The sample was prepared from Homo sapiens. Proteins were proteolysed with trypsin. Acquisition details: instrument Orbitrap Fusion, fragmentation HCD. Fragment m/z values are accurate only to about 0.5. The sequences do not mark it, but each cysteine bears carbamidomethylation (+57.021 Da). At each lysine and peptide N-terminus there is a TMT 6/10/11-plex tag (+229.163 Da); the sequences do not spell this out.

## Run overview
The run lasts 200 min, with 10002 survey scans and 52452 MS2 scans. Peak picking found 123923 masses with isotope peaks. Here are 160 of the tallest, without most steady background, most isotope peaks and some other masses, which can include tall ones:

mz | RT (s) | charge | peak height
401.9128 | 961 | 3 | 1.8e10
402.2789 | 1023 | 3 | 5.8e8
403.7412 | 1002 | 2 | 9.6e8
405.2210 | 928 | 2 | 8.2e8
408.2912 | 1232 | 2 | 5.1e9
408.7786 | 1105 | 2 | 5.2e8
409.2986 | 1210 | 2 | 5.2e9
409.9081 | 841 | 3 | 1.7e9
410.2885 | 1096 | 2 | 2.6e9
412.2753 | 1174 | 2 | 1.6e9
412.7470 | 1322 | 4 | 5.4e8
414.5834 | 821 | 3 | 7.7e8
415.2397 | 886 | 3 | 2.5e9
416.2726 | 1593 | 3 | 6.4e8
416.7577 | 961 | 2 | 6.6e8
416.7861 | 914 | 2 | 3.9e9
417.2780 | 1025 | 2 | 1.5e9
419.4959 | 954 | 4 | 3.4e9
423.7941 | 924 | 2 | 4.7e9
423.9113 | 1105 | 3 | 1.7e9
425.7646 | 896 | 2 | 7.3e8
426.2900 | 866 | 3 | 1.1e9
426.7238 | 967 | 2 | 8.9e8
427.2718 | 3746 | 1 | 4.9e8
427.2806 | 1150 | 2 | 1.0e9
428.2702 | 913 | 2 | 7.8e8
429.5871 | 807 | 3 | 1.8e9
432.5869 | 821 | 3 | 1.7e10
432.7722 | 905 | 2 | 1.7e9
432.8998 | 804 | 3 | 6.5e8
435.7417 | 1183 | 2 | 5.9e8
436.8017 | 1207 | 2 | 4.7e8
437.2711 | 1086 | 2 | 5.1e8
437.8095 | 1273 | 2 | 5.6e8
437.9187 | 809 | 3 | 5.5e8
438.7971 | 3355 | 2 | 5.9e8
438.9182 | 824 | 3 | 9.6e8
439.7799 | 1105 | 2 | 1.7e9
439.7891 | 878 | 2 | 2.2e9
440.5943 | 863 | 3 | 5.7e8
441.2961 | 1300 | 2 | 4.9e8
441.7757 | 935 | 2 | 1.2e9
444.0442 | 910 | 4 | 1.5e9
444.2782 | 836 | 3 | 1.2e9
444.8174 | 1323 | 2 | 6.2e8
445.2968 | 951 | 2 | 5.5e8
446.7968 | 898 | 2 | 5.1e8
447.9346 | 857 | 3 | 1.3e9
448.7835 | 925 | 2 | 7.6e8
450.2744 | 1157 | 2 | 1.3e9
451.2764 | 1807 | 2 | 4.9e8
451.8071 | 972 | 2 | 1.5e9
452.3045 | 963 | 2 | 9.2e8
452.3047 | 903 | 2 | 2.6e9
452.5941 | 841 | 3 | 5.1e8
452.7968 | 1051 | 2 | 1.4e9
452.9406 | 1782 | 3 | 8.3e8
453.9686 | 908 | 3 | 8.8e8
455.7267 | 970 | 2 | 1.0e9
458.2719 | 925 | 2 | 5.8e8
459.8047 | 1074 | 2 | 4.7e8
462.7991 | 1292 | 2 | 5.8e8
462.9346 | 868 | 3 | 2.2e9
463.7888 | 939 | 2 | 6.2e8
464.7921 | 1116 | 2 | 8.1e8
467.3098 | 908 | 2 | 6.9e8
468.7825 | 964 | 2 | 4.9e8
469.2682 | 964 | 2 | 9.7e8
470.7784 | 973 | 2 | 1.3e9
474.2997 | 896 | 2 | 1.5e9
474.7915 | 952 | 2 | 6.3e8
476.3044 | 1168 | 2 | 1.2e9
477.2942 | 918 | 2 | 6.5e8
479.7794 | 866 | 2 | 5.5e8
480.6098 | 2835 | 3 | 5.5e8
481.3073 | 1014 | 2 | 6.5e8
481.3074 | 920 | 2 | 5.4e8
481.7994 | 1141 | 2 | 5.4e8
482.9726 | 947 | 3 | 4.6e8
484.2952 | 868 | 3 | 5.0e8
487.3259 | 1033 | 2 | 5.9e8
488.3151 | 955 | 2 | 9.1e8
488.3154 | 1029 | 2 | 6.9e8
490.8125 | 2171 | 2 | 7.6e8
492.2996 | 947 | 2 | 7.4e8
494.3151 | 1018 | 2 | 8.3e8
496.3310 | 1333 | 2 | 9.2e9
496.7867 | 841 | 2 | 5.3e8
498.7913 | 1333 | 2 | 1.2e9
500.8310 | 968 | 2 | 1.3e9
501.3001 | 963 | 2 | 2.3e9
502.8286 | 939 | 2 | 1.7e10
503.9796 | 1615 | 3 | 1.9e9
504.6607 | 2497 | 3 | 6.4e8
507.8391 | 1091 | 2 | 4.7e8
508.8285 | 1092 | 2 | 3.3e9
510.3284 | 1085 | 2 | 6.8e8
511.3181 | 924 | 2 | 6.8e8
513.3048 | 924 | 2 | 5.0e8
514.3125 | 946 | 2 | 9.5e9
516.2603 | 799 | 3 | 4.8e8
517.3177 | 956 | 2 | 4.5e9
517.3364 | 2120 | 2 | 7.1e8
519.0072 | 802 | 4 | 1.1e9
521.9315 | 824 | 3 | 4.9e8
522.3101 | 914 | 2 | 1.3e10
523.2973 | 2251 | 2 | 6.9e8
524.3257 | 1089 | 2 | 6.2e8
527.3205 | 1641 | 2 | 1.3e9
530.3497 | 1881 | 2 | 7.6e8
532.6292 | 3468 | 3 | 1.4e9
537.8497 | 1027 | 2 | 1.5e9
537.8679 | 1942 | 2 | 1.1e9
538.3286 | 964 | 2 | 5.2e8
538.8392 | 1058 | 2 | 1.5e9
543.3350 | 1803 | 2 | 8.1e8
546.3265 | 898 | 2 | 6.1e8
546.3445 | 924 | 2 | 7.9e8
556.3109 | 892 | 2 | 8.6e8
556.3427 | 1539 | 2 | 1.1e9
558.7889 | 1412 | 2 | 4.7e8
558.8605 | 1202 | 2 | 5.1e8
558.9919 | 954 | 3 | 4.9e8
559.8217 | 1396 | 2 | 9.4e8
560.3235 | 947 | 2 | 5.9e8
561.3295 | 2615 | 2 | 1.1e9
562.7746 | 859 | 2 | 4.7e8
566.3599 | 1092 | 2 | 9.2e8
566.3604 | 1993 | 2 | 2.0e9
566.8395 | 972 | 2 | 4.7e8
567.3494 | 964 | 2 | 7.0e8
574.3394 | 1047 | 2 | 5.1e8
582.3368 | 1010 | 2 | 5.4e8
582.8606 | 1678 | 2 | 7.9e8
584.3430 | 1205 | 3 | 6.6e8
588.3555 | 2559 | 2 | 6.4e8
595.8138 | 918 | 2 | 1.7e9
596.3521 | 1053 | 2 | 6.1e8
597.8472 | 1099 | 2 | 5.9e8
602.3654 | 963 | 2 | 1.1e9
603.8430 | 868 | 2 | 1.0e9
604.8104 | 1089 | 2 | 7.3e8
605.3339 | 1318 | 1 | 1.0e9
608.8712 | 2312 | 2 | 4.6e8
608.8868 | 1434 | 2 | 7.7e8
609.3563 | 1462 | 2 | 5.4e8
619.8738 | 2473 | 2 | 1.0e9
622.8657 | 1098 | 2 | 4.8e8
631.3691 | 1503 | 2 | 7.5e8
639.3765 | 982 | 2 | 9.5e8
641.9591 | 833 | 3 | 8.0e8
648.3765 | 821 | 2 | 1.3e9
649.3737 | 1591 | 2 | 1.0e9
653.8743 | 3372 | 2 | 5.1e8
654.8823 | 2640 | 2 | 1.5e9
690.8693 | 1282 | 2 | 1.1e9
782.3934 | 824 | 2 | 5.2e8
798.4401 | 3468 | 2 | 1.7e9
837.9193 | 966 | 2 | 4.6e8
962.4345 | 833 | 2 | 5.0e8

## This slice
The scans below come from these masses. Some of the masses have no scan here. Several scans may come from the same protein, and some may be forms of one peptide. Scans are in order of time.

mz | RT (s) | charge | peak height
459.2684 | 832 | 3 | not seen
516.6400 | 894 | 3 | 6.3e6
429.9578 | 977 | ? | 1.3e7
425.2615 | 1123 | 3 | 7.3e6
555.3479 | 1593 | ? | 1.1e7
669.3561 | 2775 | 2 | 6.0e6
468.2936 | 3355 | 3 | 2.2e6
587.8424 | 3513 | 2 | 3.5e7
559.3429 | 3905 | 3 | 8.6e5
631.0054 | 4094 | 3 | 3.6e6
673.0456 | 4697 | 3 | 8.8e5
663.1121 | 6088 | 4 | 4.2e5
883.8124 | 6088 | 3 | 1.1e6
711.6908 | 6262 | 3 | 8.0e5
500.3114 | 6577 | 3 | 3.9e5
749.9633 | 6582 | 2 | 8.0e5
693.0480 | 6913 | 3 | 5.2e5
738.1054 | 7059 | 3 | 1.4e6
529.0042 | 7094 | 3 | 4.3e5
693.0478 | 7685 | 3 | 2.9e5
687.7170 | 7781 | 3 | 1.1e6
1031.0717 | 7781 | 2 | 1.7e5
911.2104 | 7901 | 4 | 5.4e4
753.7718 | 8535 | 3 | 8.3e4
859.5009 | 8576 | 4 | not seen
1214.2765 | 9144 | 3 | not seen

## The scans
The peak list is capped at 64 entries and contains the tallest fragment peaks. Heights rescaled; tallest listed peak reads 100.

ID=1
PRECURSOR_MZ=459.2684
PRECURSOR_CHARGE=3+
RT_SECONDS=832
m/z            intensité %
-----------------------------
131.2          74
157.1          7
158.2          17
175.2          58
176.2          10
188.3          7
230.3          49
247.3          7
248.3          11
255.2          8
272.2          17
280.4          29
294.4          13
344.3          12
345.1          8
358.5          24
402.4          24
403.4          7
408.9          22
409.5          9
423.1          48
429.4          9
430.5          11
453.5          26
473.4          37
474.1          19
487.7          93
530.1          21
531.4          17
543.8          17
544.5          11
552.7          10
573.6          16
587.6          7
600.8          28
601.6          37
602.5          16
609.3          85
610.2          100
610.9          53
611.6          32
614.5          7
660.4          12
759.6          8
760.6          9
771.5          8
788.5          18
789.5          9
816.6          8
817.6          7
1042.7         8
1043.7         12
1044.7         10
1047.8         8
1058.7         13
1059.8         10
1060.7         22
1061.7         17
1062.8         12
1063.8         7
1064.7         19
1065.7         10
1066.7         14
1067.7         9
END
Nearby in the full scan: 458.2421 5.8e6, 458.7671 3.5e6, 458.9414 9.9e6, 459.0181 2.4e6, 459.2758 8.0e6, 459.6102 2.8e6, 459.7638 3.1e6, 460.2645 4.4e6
Ions assigned: 175.2 is y1, 280.4 is y5++, 660.4 is y6, 487.7 is y9++, 402.4 is b2, 473.4 is b3, 409.5 is b6++, 601.6 is b10++, 157.1 is y1-H2O, 158.2 is y1-NH3, 429.4 is y4-NH3, 453.5 is parent-H2O+++, 403.4 is b2 isotope
Leading candidate: TAAWGTLGTLR
Confidence in the match: 95%
From: Annexin A9 (ANXA9, O76027)

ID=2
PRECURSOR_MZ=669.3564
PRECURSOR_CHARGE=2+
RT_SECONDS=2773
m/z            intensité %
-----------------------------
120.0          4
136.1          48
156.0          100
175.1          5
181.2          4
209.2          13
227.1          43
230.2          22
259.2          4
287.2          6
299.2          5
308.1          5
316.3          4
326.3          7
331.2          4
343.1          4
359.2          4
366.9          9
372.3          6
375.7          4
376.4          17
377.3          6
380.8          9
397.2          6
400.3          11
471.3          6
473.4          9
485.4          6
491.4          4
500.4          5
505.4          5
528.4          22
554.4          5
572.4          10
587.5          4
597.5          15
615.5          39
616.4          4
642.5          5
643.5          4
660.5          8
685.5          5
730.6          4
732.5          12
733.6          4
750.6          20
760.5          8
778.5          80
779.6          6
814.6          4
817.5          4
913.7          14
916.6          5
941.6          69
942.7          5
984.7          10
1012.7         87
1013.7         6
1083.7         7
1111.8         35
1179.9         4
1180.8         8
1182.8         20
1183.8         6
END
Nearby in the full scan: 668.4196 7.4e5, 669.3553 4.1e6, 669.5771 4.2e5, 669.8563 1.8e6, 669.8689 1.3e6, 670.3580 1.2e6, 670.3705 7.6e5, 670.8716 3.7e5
Ions assigned: 156.0 is y1, 227.1 is y2, 326.3 is y3, 397.2 is y4, 287.2 is b1, 400.3 is b2, 528.4 is b3, 615.5 is b4, 778.5 is b5, 941.6 is b6, 1012.7 is b7, 1111.8 is b8, 1182.8 is b9, 209.2 is y2-H2O, 597.5 is b4-H2O, 760.5 is b5-H2O, 259.2 is a1, 372.3 is a2, 500.4 is a3, 587.5 is a4, 750.6 is a5, 913.7 is a6, 984.7 is a7, 1083.7 is a8, 660.5 is parent-H2O++, 136.1 is immonium Y, 616.4 is b4 isotope, 779.6 is b5 isotope, 942.7 is b6 isotope, 1013.7 is b7 isotope, 1183.8 is b9 isotope
Leading candidate: GLQSYYAVAH
Confidence in the match: 99%
From: SWI/SNF-related matrix-associated actin-dependent regulator of chromatin subfamily A member 4 (SMARCA4, P51532)

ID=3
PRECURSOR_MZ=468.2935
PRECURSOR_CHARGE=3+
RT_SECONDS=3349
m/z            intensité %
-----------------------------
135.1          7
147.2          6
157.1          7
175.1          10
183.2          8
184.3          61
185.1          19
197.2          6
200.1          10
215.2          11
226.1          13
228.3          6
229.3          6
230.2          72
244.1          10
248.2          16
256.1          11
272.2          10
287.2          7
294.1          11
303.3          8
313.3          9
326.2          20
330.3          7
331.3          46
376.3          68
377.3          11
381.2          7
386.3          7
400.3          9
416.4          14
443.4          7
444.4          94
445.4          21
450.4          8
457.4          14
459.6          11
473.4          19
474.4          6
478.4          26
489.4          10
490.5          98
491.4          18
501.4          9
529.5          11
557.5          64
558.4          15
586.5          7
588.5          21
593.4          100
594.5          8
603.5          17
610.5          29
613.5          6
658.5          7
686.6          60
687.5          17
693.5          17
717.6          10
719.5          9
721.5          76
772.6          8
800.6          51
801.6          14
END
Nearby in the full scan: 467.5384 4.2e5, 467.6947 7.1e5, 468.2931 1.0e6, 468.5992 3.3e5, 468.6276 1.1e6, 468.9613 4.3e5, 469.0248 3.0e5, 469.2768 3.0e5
Ions assigned: 376.3 is y1, 490.5 is y2, 603.5 is y3, 717.6 is y4, 331.3 is b1, 444.4 is b2, 557.5 is b3, 686.6 is b4, 800.6 is b5, 457.4 is b6++, 473.4 is y2-NH3, 586.5 is y3-NH3, 303.3 is a1, 416.4 is a2, 529.5 is a3, 377.3 is y1 isotope, 445.4 is b2 isotope, 474.4 is y2-NH3 isotope, 491.4 is y2 isotope, 558.4 is b3 isotope, 687.5 is b4 isotope, 801.6 is b5 isotope
Leading candidate: TLIENLNK
Confidence in the match: 99%
From: ER degradation-enhancing alpha-mannosidase-like protein 3 (EDEM3, Q9BZQ6)

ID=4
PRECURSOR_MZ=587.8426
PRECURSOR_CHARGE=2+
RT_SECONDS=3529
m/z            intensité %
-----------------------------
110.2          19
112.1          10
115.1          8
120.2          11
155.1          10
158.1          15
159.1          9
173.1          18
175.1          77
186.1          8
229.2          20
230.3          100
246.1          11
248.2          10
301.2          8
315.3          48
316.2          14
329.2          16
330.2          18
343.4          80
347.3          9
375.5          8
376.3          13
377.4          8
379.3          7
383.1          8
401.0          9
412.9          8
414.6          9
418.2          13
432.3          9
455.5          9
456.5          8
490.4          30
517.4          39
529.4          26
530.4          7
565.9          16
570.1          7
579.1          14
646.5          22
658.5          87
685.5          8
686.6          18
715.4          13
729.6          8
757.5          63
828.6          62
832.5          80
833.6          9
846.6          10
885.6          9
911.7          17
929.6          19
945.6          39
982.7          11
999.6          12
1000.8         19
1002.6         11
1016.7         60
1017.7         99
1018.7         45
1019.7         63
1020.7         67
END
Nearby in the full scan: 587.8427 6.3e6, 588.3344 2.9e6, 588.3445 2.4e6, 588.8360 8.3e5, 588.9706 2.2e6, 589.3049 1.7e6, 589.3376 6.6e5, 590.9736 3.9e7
Ions assigned: 175.1 is y1, 246.1 is y2, 347.3 is y3, 418.2 is y4, 517.4 is y5, 646.5 is y6, 832.5 is y7, 343.4 is b1, 529.4 is b2, 658.5 is b3, 757.5 is b4, 828.6 is b5, 929.6 is b6, 1000.8 is b7, 229.2 is y2-NH3, 330.2 is y3-NH3, 911.7 is b6-H2O, 982.7 is b7-H2O, 315.3 is a1, 729.6 is a4, 579.1 is parent-H2O++, 530.4 is b2 isotope, 833.6 is y7 isotope
Leading candidate: LWEVATAR
Confidence in the match: 99%
From: Ribosome biogenesis protein BOP1 (BOP1, Q14137)

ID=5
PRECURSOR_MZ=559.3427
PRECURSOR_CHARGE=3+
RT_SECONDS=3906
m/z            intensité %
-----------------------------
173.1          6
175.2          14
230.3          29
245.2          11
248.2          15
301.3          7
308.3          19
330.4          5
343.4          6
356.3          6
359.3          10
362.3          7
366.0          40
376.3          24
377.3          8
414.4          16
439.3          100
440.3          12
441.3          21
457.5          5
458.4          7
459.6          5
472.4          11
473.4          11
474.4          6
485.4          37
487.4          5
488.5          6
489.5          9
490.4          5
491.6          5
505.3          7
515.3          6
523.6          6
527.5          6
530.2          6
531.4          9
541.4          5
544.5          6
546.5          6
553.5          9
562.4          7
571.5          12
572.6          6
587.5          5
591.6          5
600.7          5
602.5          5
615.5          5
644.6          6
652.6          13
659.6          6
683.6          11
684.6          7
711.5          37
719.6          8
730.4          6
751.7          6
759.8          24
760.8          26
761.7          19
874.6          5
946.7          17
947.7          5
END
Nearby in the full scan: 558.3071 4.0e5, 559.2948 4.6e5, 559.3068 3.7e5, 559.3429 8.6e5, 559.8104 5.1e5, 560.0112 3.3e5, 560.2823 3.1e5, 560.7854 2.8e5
Ions assigned: 175.2 is y1, 366.0 is y4++, 659.6 is y9++, 359.3 is b1, 472.4 is b2, 571.5 is b3, 946.7 is b6, 652.6 is b7++, 751.7 is b9++, 356.3 is y3-NH3, 414.4 is y5-H2O++, 572.6 is b3 isotope, 947.7 is b6 isotope
Leading candidate: EIVLFDKPTR
Confidence in the match: 50%
Lower-ranked matches: ELVLFDKPTR, probability 50%
From: Divergent protein kinase domain 1A (DIPK1A, Q5T7M9) (or a close relative)

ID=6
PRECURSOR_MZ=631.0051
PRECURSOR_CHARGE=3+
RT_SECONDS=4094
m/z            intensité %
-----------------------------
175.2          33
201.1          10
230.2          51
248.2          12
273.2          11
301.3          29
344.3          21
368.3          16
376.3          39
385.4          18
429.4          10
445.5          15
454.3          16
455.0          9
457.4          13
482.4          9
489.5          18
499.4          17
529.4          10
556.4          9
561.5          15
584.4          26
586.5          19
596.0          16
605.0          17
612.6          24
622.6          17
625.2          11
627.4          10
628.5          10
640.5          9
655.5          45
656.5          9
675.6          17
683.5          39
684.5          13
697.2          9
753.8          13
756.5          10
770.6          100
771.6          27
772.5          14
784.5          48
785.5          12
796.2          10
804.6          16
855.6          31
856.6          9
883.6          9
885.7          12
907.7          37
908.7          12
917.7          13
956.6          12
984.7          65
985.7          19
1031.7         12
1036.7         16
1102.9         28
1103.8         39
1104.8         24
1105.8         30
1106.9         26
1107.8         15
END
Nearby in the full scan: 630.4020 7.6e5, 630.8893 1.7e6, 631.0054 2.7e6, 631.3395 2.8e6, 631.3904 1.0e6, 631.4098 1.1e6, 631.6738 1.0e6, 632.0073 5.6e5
Ions assigned: 175.2 is y1, 385.4 is y3, 499.4 is y4, 612.6 is y5, 683.5 is y6, 770.6 is y7, 907.7 is y8, 454.3 is y8++, 1036.7 is y9, 796.2 is y14++, 301.3 is b1, 584.4 is b3, 655.5 is b4, 784.5 is b5, 855.6 is b6, 984.7 is b7, 561.5 is b8++, 605.0 is b9++, 640.5 is b10++, 697.2 is b11++, 368.3 is y3-NH3, 482.4 is y4-NH3, 596.0 is b9-H2O++, 273.2 is a1, 556.4 is a3, 756.5 is a5, 625.2 is parent-H2O+++, 656.5 is b4 isotope, 684.5 is y6 isotope, 771.6 is y7 isotope, 785.5 is b5 isotope, 856.6 is b6 isotope, 908.7 is y8 isotope, 985.7 is b7 isotope
Leading candidate: APWAEAEHSALNPLR
Confidence in the match: 99%
From: Polyprenal reductase (SRD5A3, Q9H8P0)

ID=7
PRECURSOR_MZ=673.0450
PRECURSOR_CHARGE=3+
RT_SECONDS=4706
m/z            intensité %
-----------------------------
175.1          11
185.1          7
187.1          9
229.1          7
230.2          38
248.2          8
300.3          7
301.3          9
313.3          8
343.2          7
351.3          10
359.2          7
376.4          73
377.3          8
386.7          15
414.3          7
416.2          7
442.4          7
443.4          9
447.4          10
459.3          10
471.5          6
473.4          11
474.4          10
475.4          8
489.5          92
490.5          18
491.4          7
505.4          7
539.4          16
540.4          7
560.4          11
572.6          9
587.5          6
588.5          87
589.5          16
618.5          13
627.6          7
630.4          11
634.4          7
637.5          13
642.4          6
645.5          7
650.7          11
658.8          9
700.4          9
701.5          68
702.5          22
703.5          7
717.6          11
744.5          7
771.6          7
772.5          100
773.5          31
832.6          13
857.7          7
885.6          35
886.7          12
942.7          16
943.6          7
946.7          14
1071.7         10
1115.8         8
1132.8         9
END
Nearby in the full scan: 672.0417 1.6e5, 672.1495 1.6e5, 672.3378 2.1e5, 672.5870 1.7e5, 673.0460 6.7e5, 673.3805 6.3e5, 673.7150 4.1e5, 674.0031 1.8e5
Ions assigned: 376.4 is y1, 489.5 is y2, 717.6 is y4, 832.6 is y5, 946.7 is y6, 1132.8 is y8, 658.8 is y10++, 301.3 is b1, 459.3 is b3, 230.2 is b3++, 701.5 is b5, 772.5 is b6, 885.6 is b7, 443.4 is b7++, 942.7 is b8, 1071.7 is b9, 471.5 is y2-H2O, 1115.8 is y8-NH3, 560.4 is a4, 744.5 is a6, 588.5 is b4 or y3, 377.3 is y1 isotope, 490.5 is y2 isotope, 702.5 is b5 isotope, 773.5 is b6 isotope, 886.7 is b7 isotope, 943.6 is b8 isotope
Leading candidate: ASAELALGENS(fo)EVLK
Confidence in the match: 90%
From: Aspartate aminotransferase, mitochondrial (GOT2, P00505)

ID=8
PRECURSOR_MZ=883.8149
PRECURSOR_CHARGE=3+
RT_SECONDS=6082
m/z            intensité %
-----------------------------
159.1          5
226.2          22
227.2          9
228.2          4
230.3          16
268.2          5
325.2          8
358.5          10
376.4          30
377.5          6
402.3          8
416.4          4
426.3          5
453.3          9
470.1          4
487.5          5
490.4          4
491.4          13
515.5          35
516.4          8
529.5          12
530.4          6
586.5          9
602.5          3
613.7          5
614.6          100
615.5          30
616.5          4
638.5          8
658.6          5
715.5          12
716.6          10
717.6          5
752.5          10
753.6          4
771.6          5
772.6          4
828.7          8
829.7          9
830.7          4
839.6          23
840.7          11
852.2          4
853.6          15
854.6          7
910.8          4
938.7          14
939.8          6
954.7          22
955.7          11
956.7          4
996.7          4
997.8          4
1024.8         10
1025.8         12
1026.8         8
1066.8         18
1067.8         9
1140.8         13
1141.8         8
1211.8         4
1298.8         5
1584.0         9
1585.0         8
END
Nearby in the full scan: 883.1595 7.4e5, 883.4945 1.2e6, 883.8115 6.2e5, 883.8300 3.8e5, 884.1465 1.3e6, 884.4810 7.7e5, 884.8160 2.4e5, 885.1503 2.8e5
Ions assigned: 376.4 is y1, 491.4 is y2, 638.5 is y3, 752.5 is y4, 853.6 is y5, 954.7 is y6, 1140.8 is y7, 1211.8 is y8, 1298.8 is y9, 1584.0 is y12, 402.3 is b2, 515.5 is b3, 614.6 is b4, 839.6 is b6, 938.7 is b7, 1066.8 is b8, 358.5 is y1-H2O, 997.8 is b17-H2O++, 487.5 is a3, 586.5 is a4, 910.8 is a7, 159.1 is immonium W, 377.5 is y1 isotope, 516.4 is b3 isotope, 615.5 is b4 isotope, 753.6 is y4 isotope, 840.7 is b6 isotope, 854.6 is y5 isotope, 939.8 is b7 isotope, 955.7 is y6 isotope, 1067.8 is b8 isotope, 1141.8 is y7 isotope, 1585.0 is y12 isotope
Leading candidate: ATLVPQVQPSTSAWTTNFDK
Confidence in the match: 99%
From: Zinc finger protein 830 (ZNF830, Q96NB3)

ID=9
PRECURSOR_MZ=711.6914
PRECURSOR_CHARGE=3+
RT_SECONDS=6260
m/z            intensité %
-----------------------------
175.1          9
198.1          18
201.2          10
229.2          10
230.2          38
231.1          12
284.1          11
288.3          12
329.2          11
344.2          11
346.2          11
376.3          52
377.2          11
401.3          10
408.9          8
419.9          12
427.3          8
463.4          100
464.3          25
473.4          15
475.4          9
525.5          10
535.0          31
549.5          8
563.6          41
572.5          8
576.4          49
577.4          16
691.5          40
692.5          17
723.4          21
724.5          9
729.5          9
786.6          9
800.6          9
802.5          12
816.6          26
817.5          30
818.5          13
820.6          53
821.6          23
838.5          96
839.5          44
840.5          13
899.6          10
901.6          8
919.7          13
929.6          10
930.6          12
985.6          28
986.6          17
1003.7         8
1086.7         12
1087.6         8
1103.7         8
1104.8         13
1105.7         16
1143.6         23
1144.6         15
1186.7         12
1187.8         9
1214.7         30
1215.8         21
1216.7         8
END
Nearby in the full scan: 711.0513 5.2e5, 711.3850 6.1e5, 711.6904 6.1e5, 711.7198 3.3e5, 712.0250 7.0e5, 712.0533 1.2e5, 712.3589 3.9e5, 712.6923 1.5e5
Ions assigned: 376.3 is y1, 463.4 is y2, 691.5 is y4, 820.6 is y5, 919.7 is y6, 723.4 is b4, 838.5 is b5, 985.6 is b6, 1086.7 is b7, 1143.6 is b8, 572.5 is b8++, 1214.7 is b9, 802.5 is y5-H2O, 901.6 is y6-H2O, 535.0 is b7-H2O++, 563.6 is b8-H2O++, 576.4 is y3 or b3, 377.2 is y1 isotope, 464.3 is y2 isotope, 692.5 is y4 isotope, 724.5 is b4 isotope, 821.6 is y5 isotope, 839.5 is b5 isotope, 986.6 is b6 isotope, 1087.6 is b7 isotope, 1144.6 is b8 isotope, 1215.8 is b9 isotope
Leading candidate: T(fo)CGFDFTGAVEDISK
Confidence in the match: 80%
Lower-ranked matches: anything else, probability 20%
From: Aspartate aminotransferase, mitochondrial (GOT2, P00505), if the peptide is right

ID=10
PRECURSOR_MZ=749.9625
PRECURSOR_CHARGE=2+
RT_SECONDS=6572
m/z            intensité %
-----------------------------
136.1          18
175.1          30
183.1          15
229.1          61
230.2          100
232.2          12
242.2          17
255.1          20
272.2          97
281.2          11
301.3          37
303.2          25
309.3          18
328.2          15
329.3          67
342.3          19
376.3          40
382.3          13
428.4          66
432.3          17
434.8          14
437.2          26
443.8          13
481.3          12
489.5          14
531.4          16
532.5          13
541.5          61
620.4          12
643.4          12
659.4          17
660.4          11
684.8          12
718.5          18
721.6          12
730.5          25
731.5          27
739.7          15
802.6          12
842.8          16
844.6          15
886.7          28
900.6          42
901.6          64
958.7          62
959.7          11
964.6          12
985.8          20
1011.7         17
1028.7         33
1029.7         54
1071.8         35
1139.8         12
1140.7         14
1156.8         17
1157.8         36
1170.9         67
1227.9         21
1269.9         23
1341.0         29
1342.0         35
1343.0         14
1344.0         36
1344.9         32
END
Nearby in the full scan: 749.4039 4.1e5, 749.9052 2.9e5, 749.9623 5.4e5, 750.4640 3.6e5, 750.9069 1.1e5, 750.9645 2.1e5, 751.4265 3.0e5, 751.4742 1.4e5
Ions assigned: 175.1 is y1, 272.2 is y2, 958.7 is y8, 1071.8 is y9, 1170.9 is y10, 329.3 is b1, 428.4 is b2, 541.5 is b3, 739.7 is b5, 886.7 is b6, 985.8 is b7, 1227.9 is b9, 844.6 is y7-NH3, 620.4 is b4-H2O, 721.6 is b5-H2O, 301.3 is a1, 959.7 is y8 isotope
Leading candidate: VVLPTFVLEPR
Confidence in the match: 99%
From: Oxysterol-binding protein-related protein 5 (OSBPL5, Q9H0X9)

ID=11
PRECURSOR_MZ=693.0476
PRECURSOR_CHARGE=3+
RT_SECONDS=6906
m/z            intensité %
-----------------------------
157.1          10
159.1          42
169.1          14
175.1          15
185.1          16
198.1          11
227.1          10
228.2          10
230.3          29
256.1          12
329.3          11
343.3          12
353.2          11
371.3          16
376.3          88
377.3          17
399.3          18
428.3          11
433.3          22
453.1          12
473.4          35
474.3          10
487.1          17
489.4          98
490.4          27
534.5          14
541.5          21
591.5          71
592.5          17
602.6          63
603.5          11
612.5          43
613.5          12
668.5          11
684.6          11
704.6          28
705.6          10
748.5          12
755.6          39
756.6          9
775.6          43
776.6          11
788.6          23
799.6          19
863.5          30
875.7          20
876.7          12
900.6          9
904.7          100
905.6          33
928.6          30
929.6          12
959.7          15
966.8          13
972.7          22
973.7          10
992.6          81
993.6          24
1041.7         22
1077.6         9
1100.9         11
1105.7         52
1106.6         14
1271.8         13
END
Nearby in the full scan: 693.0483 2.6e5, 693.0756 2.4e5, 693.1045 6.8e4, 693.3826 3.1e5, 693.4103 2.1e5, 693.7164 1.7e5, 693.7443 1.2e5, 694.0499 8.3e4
Ions assigned: 376.3 is y1, 489.4 is y2, 602.6 is y3, 788.6 is y4, 875.7 is y5, 972.7 is y6, 487.1 is y6++, 343.3 is b1, 748.5 is b4, 863.5 is b5, 992.6 is b6, 1105.7 is b7, 591.5 is a3, 159.1 is immonium W, 377.3 is y1 isotope, 603.5 is y3 isotope, 876.7 is y5 isotope, 973.7 is y6 isotope, 993.6 is b6 isotope, 1106.6 is b7 isotope
Leading candidate: LM(ox)EEDELPSWIIK
Confidence in the match: 99%
From: SWI/SNF-related matrix-associated actin-dependent regulator of chromatin subfamily A member 4 (SMARCA4, P51532) (or a close relative)

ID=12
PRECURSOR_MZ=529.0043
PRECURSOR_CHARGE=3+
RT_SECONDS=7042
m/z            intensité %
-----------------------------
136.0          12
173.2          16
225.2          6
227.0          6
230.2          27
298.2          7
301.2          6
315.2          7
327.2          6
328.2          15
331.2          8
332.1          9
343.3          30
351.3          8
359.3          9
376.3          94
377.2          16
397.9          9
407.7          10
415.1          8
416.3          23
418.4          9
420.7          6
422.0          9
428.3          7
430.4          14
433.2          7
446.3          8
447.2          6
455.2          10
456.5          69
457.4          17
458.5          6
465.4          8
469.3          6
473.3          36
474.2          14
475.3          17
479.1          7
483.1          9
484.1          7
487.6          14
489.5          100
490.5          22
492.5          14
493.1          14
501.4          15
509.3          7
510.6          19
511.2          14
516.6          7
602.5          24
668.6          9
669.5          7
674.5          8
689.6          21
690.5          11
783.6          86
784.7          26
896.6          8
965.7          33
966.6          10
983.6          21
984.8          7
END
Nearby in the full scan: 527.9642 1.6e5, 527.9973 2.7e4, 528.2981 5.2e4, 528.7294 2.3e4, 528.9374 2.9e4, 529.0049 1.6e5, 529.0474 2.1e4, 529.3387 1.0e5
Ions assigned: 376.3 is y1, 489.5 is y2, 602.5 is y3, 689.6 is y4, 343.3 is b1, 456.5 is b2, 668.6 is b4, 783.6 is b5, 896.6 is b6, 983.6 is b7, 492.5 is b7++, 359.3 is y1-NH3, 377.2 is y1 isotope, 457.4 is b2 isotope, 490.5 is y2 isotope, 690.5 is y4 isotope, 784.7 is b5 isotope
Leading candidate: LIPDDLSLLK
Confidence in the match: 99%
From: NFATC2-interacting protein (NFATC2IP, Q8NCF5)

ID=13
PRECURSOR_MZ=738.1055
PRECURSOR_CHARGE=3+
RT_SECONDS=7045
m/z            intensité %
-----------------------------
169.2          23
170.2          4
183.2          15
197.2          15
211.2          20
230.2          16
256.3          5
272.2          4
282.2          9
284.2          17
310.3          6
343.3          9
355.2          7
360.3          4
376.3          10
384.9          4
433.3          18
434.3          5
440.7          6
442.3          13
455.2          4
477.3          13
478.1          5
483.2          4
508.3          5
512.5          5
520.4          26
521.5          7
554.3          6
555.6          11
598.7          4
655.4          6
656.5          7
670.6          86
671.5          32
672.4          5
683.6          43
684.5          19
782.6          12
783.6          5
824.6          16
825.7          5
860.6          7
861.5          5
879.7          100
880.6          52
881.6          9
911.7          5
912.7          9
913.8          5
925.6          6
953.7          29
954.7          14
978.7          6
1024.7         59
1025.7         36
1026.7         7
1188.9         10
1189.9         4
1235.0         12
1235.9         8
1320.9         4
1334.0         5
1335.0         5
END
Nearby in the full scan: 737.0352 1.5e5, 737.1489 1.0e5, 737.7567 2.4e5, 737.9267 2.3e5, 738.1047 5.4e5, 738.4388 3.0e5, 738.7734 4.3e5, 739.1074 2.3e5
Ions assigned: 376.3 is y1, 433.3 is y2, 520.4 is y3, 683.6 is y4, 782.6 is y5, 879.7 is y6, 978.7 is y7, 1188.9 is y9, 343.3 is b1, 442.3 is b2, 555.6 is b3, 670.6 is b4, 824.6 is b6, 953.7 is b7, 1024.7 is b8, 1235.0 is b10, 1334.0 is b11, 925.6 is a7, 434.3 is y2 isotope, 521.5 is y3 isotope, 671.5 is b4 isotope, 684.5 is y4 isotope, 783.6 is y5 isotope, 825.7 is b6 isotope, 880.6 is y6 isotope, 954.7 is b7 isotope, 1025.7 is b8 isotope, 1189.9 is y9 isotope, 1235.9 is b10 isotope, 1335.0 is b11 isotope
Leading candidate: LVLDPGEAPLVPVYSGK
Confidence in the match: 99%
From: NFATC2-interacting protein (NFATC2IP, Q8NCF5)

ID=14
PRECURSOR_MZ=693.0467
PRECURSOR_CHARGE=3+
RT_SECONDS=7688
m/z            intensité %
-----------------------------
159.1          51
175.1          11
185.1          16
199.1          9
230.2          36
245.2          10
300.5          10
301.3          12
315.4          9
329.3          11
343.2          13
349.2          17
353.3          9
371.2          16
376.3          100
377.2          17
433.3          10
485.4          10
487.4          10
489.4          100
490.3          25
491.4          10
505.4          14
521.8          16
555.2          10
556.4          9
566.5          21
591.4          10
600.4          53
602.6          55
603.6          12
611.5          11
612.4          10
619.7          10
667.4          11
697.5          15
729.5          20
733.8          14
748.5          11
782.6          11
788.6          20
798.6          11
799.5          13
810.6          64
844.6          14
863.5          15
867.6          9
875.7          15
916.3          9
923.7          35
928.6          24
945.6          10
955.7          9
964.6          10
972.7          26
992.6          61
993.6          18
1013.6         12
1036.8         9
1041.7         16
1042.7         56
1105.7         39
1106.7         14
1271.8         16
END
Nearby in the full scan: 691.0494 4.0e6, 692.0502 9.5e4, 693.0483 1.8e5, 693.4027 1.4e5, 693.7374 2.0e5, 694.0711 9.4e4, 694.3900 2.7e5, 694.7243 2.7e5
The same precursor as scan 11, but 13 min later. Shared peaks include scan 11's b6, b7, y1, y2, y3, y4, y5 and y6.
Ions assigned: 376.3 is y1, 489.4 is y2, 602.6 is y3, 788.6 is y4, 875.7 is y5, 972.7 is y6, 343.2 is b1, 748.5 is b4, 863.5 is b5, 992.6 is b6, 1105.7 is b7, 955.7 is y6-NH3, 315.4 is a1, 591.4 is a3, 159.1 is immonium W, 377.2 is y1 isotope, 603.6 is y3 isotope, 993.6 is b6 isotope, 1106.7 is b7 isotope
Leading candidate: LM(ox)EEDELPSWIIK
Confidence in the match: 99%
From: SWI/SNF-related matrix-associated actin-dependent regulator of chromatin subfamily A member 4 (SMARCA4, P51532) (or a close relative)

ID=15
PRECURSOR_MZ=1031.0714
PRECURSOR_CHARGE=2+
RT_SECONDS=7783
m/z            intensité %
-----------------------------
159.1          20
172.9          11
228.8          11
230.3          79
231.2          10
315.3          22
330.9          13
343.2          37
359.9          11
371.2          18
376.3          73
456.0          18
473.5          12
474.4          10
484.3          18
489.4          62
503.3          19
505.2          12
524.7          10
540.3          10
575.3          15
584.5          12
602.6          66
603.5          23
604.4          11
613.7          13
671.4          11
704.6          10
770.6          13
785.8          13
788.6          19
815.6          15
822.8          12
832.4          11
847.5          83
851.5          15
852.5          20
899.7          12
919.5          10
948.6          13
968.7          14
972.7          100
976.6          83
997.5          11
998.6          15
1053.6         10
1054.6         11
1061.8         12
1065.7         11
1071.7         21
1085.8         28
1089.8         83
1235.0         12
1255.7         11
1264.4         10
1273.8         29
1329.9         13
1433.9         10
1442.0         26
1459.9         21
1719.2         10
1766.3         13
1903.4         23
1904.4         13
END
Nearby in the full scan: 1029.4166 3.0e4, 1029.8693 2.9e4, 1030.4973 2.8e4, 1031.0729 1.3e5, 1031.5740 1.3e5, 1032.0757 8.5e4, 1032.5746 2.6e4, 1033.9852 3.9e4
Against scan 14, the neutral mass is about 15.99 Da lighter. Shared peaks include that scan's b1, y1, y2, y3, y4 and y6. Shifted by that mass: scan 14's b5 to 847.5, b6 to 976.6, b7 to 1089.8.
Ions assigned: 376.3 is y1, 489.4 is y2, 602.6 is y3, 788.6 is y4, 972.7 is y6, 1085.8 is y7, 1329.9 is y9, 343.2 is b1, 474.4 is b2, 847.5 is b5, 976.6 is b6, 1089.8 is b7, 1273.8 is b9, 1459.9 is b10, 584.5 is y3-H2O, 770.6 is y4-H2O, 1071.7 is b7-H2O, 1255.7 is b9-H2O, 315.3 is a1, 575.3 is a3, 704.6 is a4, 948.6 is a6, 159.1 is immonium W
Leading candidate: LMEEDELPSWIIK
Confidence in the match: 99%
From: SWI/SNF-related matrix-associated actin-dependent regulator of chromatin subfamily A member 4 (SMARCA4, P51532) (or a close relative)

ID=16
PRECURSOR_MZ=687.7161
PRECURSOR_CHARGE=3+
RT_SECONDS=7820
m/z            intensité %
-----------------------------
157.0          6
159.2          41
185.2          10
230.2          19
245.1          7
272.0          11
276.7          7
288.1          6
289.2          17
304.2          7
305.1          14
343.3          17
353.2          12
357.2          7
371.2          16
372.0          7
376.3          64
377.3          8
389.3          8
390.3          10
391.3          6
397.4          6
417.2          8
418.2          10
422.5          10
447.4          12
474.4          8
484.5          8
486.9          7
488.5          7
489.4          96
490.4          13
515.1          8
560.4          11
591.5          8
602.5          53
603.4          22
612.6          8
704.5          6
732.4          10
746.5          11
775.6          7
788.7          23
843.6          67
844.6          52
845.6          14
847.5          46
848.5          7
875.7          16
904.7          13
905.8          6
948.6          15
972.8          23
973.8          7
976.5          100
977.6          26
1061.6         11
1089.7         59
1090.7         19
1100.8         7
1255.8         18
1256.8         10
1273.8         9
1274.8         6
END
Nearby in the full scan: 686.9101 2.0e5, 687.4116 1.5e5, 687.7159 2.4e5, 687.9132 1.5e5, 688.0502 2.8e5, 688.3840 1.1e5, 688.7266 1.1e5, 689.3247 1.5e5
Same neutral mass as scan 15, at another charge. Recurring here: that scan's b6, b7, b9, y1, y2, y3, y4 and y6.
Ions assigned: 376.3 is y1, 489.4 is y2, 602.5 is y3, 788.7 is y4, 875.7 is y5, 972.8 is y6, 486.9 is y6++, 343.3 is b1, 474.4 is b2, 732.4 is b4, 847.5 is b5, 976.5 is b6, 1089.7 is b7, 1273.8 is b9, 843.6 is b12++, 704.5 is a4, 159.2 is immonium W, 377.3 is y1 isotope, 490.4 is y2 isotope, 848.5 is b5 isotope, 973.8 is y6 isotope, 977.6 is b6 isotope, 1090.7 is b7 isotope, 1274.8 is b9 isotope
Leading candidate: LMEEDELPSWIIK
Confidence in the match: 99%
From: SWI/SNF-related matrix-associated actin-dependent regulator of chromatin subfamily A member 4 (SMARCA4, P51532) (or a close relative)

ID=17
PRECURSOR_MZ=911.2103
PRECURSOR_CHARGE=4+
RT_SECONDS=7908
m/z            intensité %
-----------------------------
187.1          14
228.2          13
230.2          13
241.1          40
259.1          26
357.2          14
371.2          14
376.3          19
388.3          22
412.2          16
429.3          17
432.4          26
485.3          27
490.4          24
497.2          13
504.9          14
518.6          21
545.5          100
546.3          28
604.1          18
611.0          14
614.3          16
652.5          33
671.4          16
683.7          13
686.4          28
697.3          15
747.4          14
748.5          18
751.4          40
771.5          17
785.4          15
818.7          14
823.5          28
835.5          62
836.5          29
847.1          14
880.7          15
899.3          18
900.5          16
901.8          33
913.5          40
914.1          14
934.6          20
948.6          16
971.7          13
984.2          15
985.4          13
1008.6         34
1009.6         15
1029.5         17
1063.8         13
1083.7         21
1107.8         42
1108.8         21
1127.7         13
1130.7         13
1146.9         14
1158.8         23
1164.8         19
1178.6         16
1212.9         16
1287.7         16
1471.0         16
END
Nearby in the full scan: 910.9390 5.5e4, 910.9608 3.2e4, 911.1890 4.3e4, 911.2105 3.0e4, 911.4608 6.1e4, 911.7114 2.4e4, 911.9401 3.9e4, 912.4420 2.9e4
Ions assigned: 376.3 is y1, 490.4 is y2, 748.5 is y4, 835.5 is y5, 934.6 is y6, 518.6 is y7++, 1164.8 is y8, 388.3 is b2, 652.5 is b4, 751.4 is b5, 880.7 is b6, 1008.6 is b7, 1107.8 is b8, 836.5 is y5 isotope, 1009.6 is b7 isotope, 1108.8 is b8 isotope
Leading candidate: GTTYVEQVQEELGELGEASQVETVSEENK at M+1
Confidence in the match: 90%
From: Oxysterol-binding protein-related protein 5 (OSBPL5, Q9H0X9)

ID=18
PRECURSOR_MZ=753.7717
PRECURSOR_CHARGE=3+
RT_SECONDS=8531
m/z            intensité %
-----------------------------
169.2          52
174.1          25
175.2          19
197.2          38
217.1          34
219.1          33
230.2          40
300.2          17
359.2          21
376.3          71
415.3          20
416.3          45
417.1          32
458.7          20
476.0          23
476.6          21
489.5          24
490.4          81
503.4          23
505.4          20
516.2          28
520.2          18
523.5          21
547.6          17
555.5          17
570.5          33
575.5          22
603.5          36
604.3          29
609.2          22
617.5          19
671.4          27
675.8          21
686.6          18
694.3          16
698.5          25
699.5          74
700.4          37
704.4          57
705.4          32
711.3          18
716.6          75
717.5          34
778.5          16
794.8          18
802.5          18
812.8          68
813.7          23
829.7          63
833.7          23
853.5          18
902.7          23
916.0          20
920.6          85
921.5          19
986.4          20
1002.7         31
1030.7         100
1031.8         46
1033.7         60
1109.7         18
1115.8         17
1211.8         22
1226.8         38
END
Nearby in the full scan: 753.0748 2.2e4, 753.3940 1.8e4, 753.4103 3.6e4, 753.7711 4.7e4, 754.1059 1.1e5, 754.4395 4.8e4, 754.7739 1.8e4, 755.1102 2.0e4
Ions assigned: 376.3 is y1, 490.4 is y2, 603.5 is y3, 704.4 is y4, 833.7 is y5, 920.6 is y6, 1033.7 is y7, 570.5 is b3, 699.5 is b4, 812.8 is b5, 1030.7 is b6, 1226.8 is b8, 778.5 is b11++, 686.6 is y4-H2O, 902.7 is y6-H2O, 1115.8 is y8-NH3, 1211.8 is y9-H2O, 1109.7 is b7-H2O, 555.5 is b7-H2O++, 700.4 is b4 isotope, 705.4 is y4 isotope, 813.7 is b5 isotope, 921.5 is y6 isotope, 1031.8 is b6 isotope
Leading candidate: VIQEIW(diox)PVLSETLNK
Confidence in the match: 90%
From: Transportin-3 (TNPO3, Q9Y5L0)

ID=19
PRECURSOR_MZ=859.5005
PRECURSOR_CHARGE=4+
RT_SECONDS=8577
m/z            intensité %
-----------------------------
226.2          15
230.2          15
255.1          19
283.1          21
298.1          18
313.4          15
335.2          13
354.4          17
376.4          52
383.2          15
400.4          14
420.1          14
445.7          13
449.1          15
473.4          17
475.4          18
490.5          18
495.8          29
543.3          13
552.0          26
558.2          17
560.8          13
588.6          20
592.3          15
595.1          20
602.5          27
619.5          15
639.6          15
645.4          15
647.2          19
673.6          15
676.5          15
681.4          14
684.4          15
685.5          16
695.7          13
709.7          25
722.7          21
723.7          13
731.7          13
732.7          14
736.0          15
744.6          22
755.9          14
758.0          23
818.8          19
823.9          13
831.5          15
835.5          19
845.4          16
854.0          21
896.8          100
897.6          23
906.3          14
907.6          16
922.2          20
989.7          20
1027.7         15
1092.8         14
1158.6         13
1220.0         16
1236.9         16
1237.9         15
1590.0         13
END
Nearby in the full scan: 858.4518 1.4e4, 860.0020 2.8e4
Ions assigned: 376.4 is y1, 475.4 is y2, 588.6 is y3, 645.4 is y4, 400.4 is y6++, 896.8 is y7, 449.1 is y7++, 1236.9 is y11, 1590.0 is y15, 1158.6 is y24++, 722.7 is b6, 835.5 is b7, 1220.0 is b11, 989.7 is b9-H2O, 897.6 is y7 isotope, 1237.9 is y11 isotope
Leading candidate: GPPPSGIATLVSGIAGGAIPGQAPGSVPGPGLVK
Confidence in the match: 90%
From: Isoform 3 of Dynactin subunit 1 (DCTN1, Q14203-3)

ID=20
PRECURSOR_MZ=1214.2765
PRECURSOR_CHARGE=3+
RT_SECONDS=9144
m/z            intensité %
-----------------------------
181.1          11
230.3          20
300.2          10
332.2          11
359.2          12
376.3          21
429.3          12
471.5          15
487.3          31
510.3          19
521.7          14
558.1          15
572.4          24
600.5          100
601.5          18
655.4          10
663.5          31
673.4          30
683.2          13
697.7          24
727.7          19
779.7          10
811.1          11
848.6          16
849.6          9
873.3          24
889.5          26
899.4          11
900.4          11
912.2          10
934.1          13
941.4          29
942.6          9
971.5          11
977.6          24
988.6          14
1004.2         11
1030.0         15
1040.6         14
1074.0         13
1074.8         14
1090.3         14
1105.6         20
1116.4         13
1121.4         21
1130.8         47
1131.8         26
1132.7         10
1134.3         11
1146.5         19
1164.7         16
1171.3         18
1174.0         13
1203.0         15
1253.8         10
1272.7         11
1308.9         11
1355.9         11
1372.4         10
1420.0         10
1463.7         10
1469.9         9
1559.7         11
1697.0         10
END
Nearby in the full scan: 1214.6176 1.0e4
Ions assigned: 376.3 is y1, 663.5 is y4, 848.6 is y6, 1130.8 is y9, 683.2 is y11++, 359.2 is b1, 487.3 is b2, 600.5 is b3, 1272.7 is b9, 572.4 is a3, 471.5 is y2-H2O or b6++, 601.5 is b3 isotope, 849.6 is y6 isotope, 1131.8 is y9 isotope
Leading candidate: EQLPPM(ox)SEDFLLDALSEDFSGPQNASSLK at M+1
Confidence in the match: 70%
Lower-ranked matches: EQLPPM(ox)SEDFLLDALSEDFSGPQN(deam)ASSLK, probability 10%; EQLPPM(ox)SEDFLLDALSEDFSGPQ(deam)NASSLK, probability 5%
From: Calpastatin (CAST, P20810)

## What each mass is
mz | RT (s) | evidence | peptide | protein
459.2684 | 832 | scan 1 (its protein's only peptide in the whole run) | TAAWGTLGTLR | ANXA9 (rests on one peptide)
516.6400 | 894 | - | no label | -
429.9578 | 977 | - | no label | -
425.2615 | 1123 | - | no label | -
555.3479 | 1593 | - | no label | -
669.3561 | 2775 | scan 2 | GLQSYYAVAH | SMARCA4
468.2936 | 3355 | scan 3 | TLIENLNK | EDEM3
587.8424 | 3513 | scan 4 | LWEVATAR | BOP1
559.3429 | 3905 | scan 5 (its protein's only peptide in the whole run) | EIVLFDKPTR (I or L uncertain) | DIPK1A (or a close relative) (rests on one peptide)
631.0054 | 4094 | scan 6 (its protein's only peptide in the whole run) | APWAEAEHSALNPLR | SRD5A3 (rests on one peptide)
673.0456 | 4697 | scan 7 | ASAELALGENS(fo)EVLK | GOT2
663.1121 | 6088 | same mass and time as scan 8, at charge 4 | ATLVPQVQPSTSAWTTNFDK | ZNF830
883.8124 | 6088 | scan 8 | ATLVPQVQPSTSAWTTNFDK | ZNF830
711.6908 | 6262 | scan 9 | T(fo)CGFDFTGAVEDISK (uncertain) | GOT2, if the peptide is right
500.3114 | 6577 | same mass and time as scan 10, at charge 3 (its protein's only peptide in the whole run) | VVLPTFVLEPR | OSBPL5 (rests on one peptide)
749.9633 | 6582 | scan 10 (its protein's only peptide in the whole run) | VVLPTFVLEPR | OSBPL5 (rests on one peptide)
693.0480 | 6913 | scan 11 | LM(ox)EEDELPSWIIK | SMARCA4 (or a close relative)
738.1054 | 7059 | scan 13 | LVLDPGEAPLVPVYSGK | NFATC2IP
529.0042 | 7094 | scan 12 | LIPDDLSLLK | NFATC2IP
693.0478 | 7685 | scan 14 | LM(ox)EEDELPSWIIK | SMARCA4 (or a close relative)
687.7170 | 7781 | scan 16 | LMEEDELPSWIIK | SMARCA4 (or a close relative)
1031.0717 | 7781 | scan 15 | LMEEDELPSWIIK | SMARCA4 (or a close relative)
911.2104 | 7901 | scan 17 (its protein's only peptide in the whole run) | GTTYVEQVQEELGELGEASQVETVSEENK at M+1 | OSBPL5 (rests on one peptide)
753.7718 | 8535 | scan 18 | VIQEIW(diox)PVLSETLNK | TNPO3
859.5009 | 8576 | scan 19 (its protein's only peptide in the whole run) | GPPPSGIATLVSGIAGGAIPGQAPGSVPGPGLVK | DCTN1 (rests on one peptide)
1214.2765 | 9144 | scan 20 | EQLPPM(ox)SEDFLLDALSEDFSGPQNASSLK at M+1 (modification uncertain) | CAST

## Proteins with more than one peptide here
- Scans 2, 11, 14, 15 and 16: 2 peptides of SWI/SNF-related matrix-associated actin-dependent regulator of chromatin subfamily A member 4 (SMARCA4, P51532). These scans cover residues 727-736 and 1337-1349 of its 1647 residues. 1 of the peptides could also come from a close relative.
- Scans 10 and 17: 2 peptides of Oxysterol-binding protein-related protein 5 (OSBPL5, Q9H0X9). These scans cover residues 340-368 and 387-397 of its 879 residues.
- Scans 12 and 13: 2 peptides of NFATC2-interacting protein (NFATC2IP, Q8NCF5). These scans cover residues 113-129 and 136-145 of its 419 residues.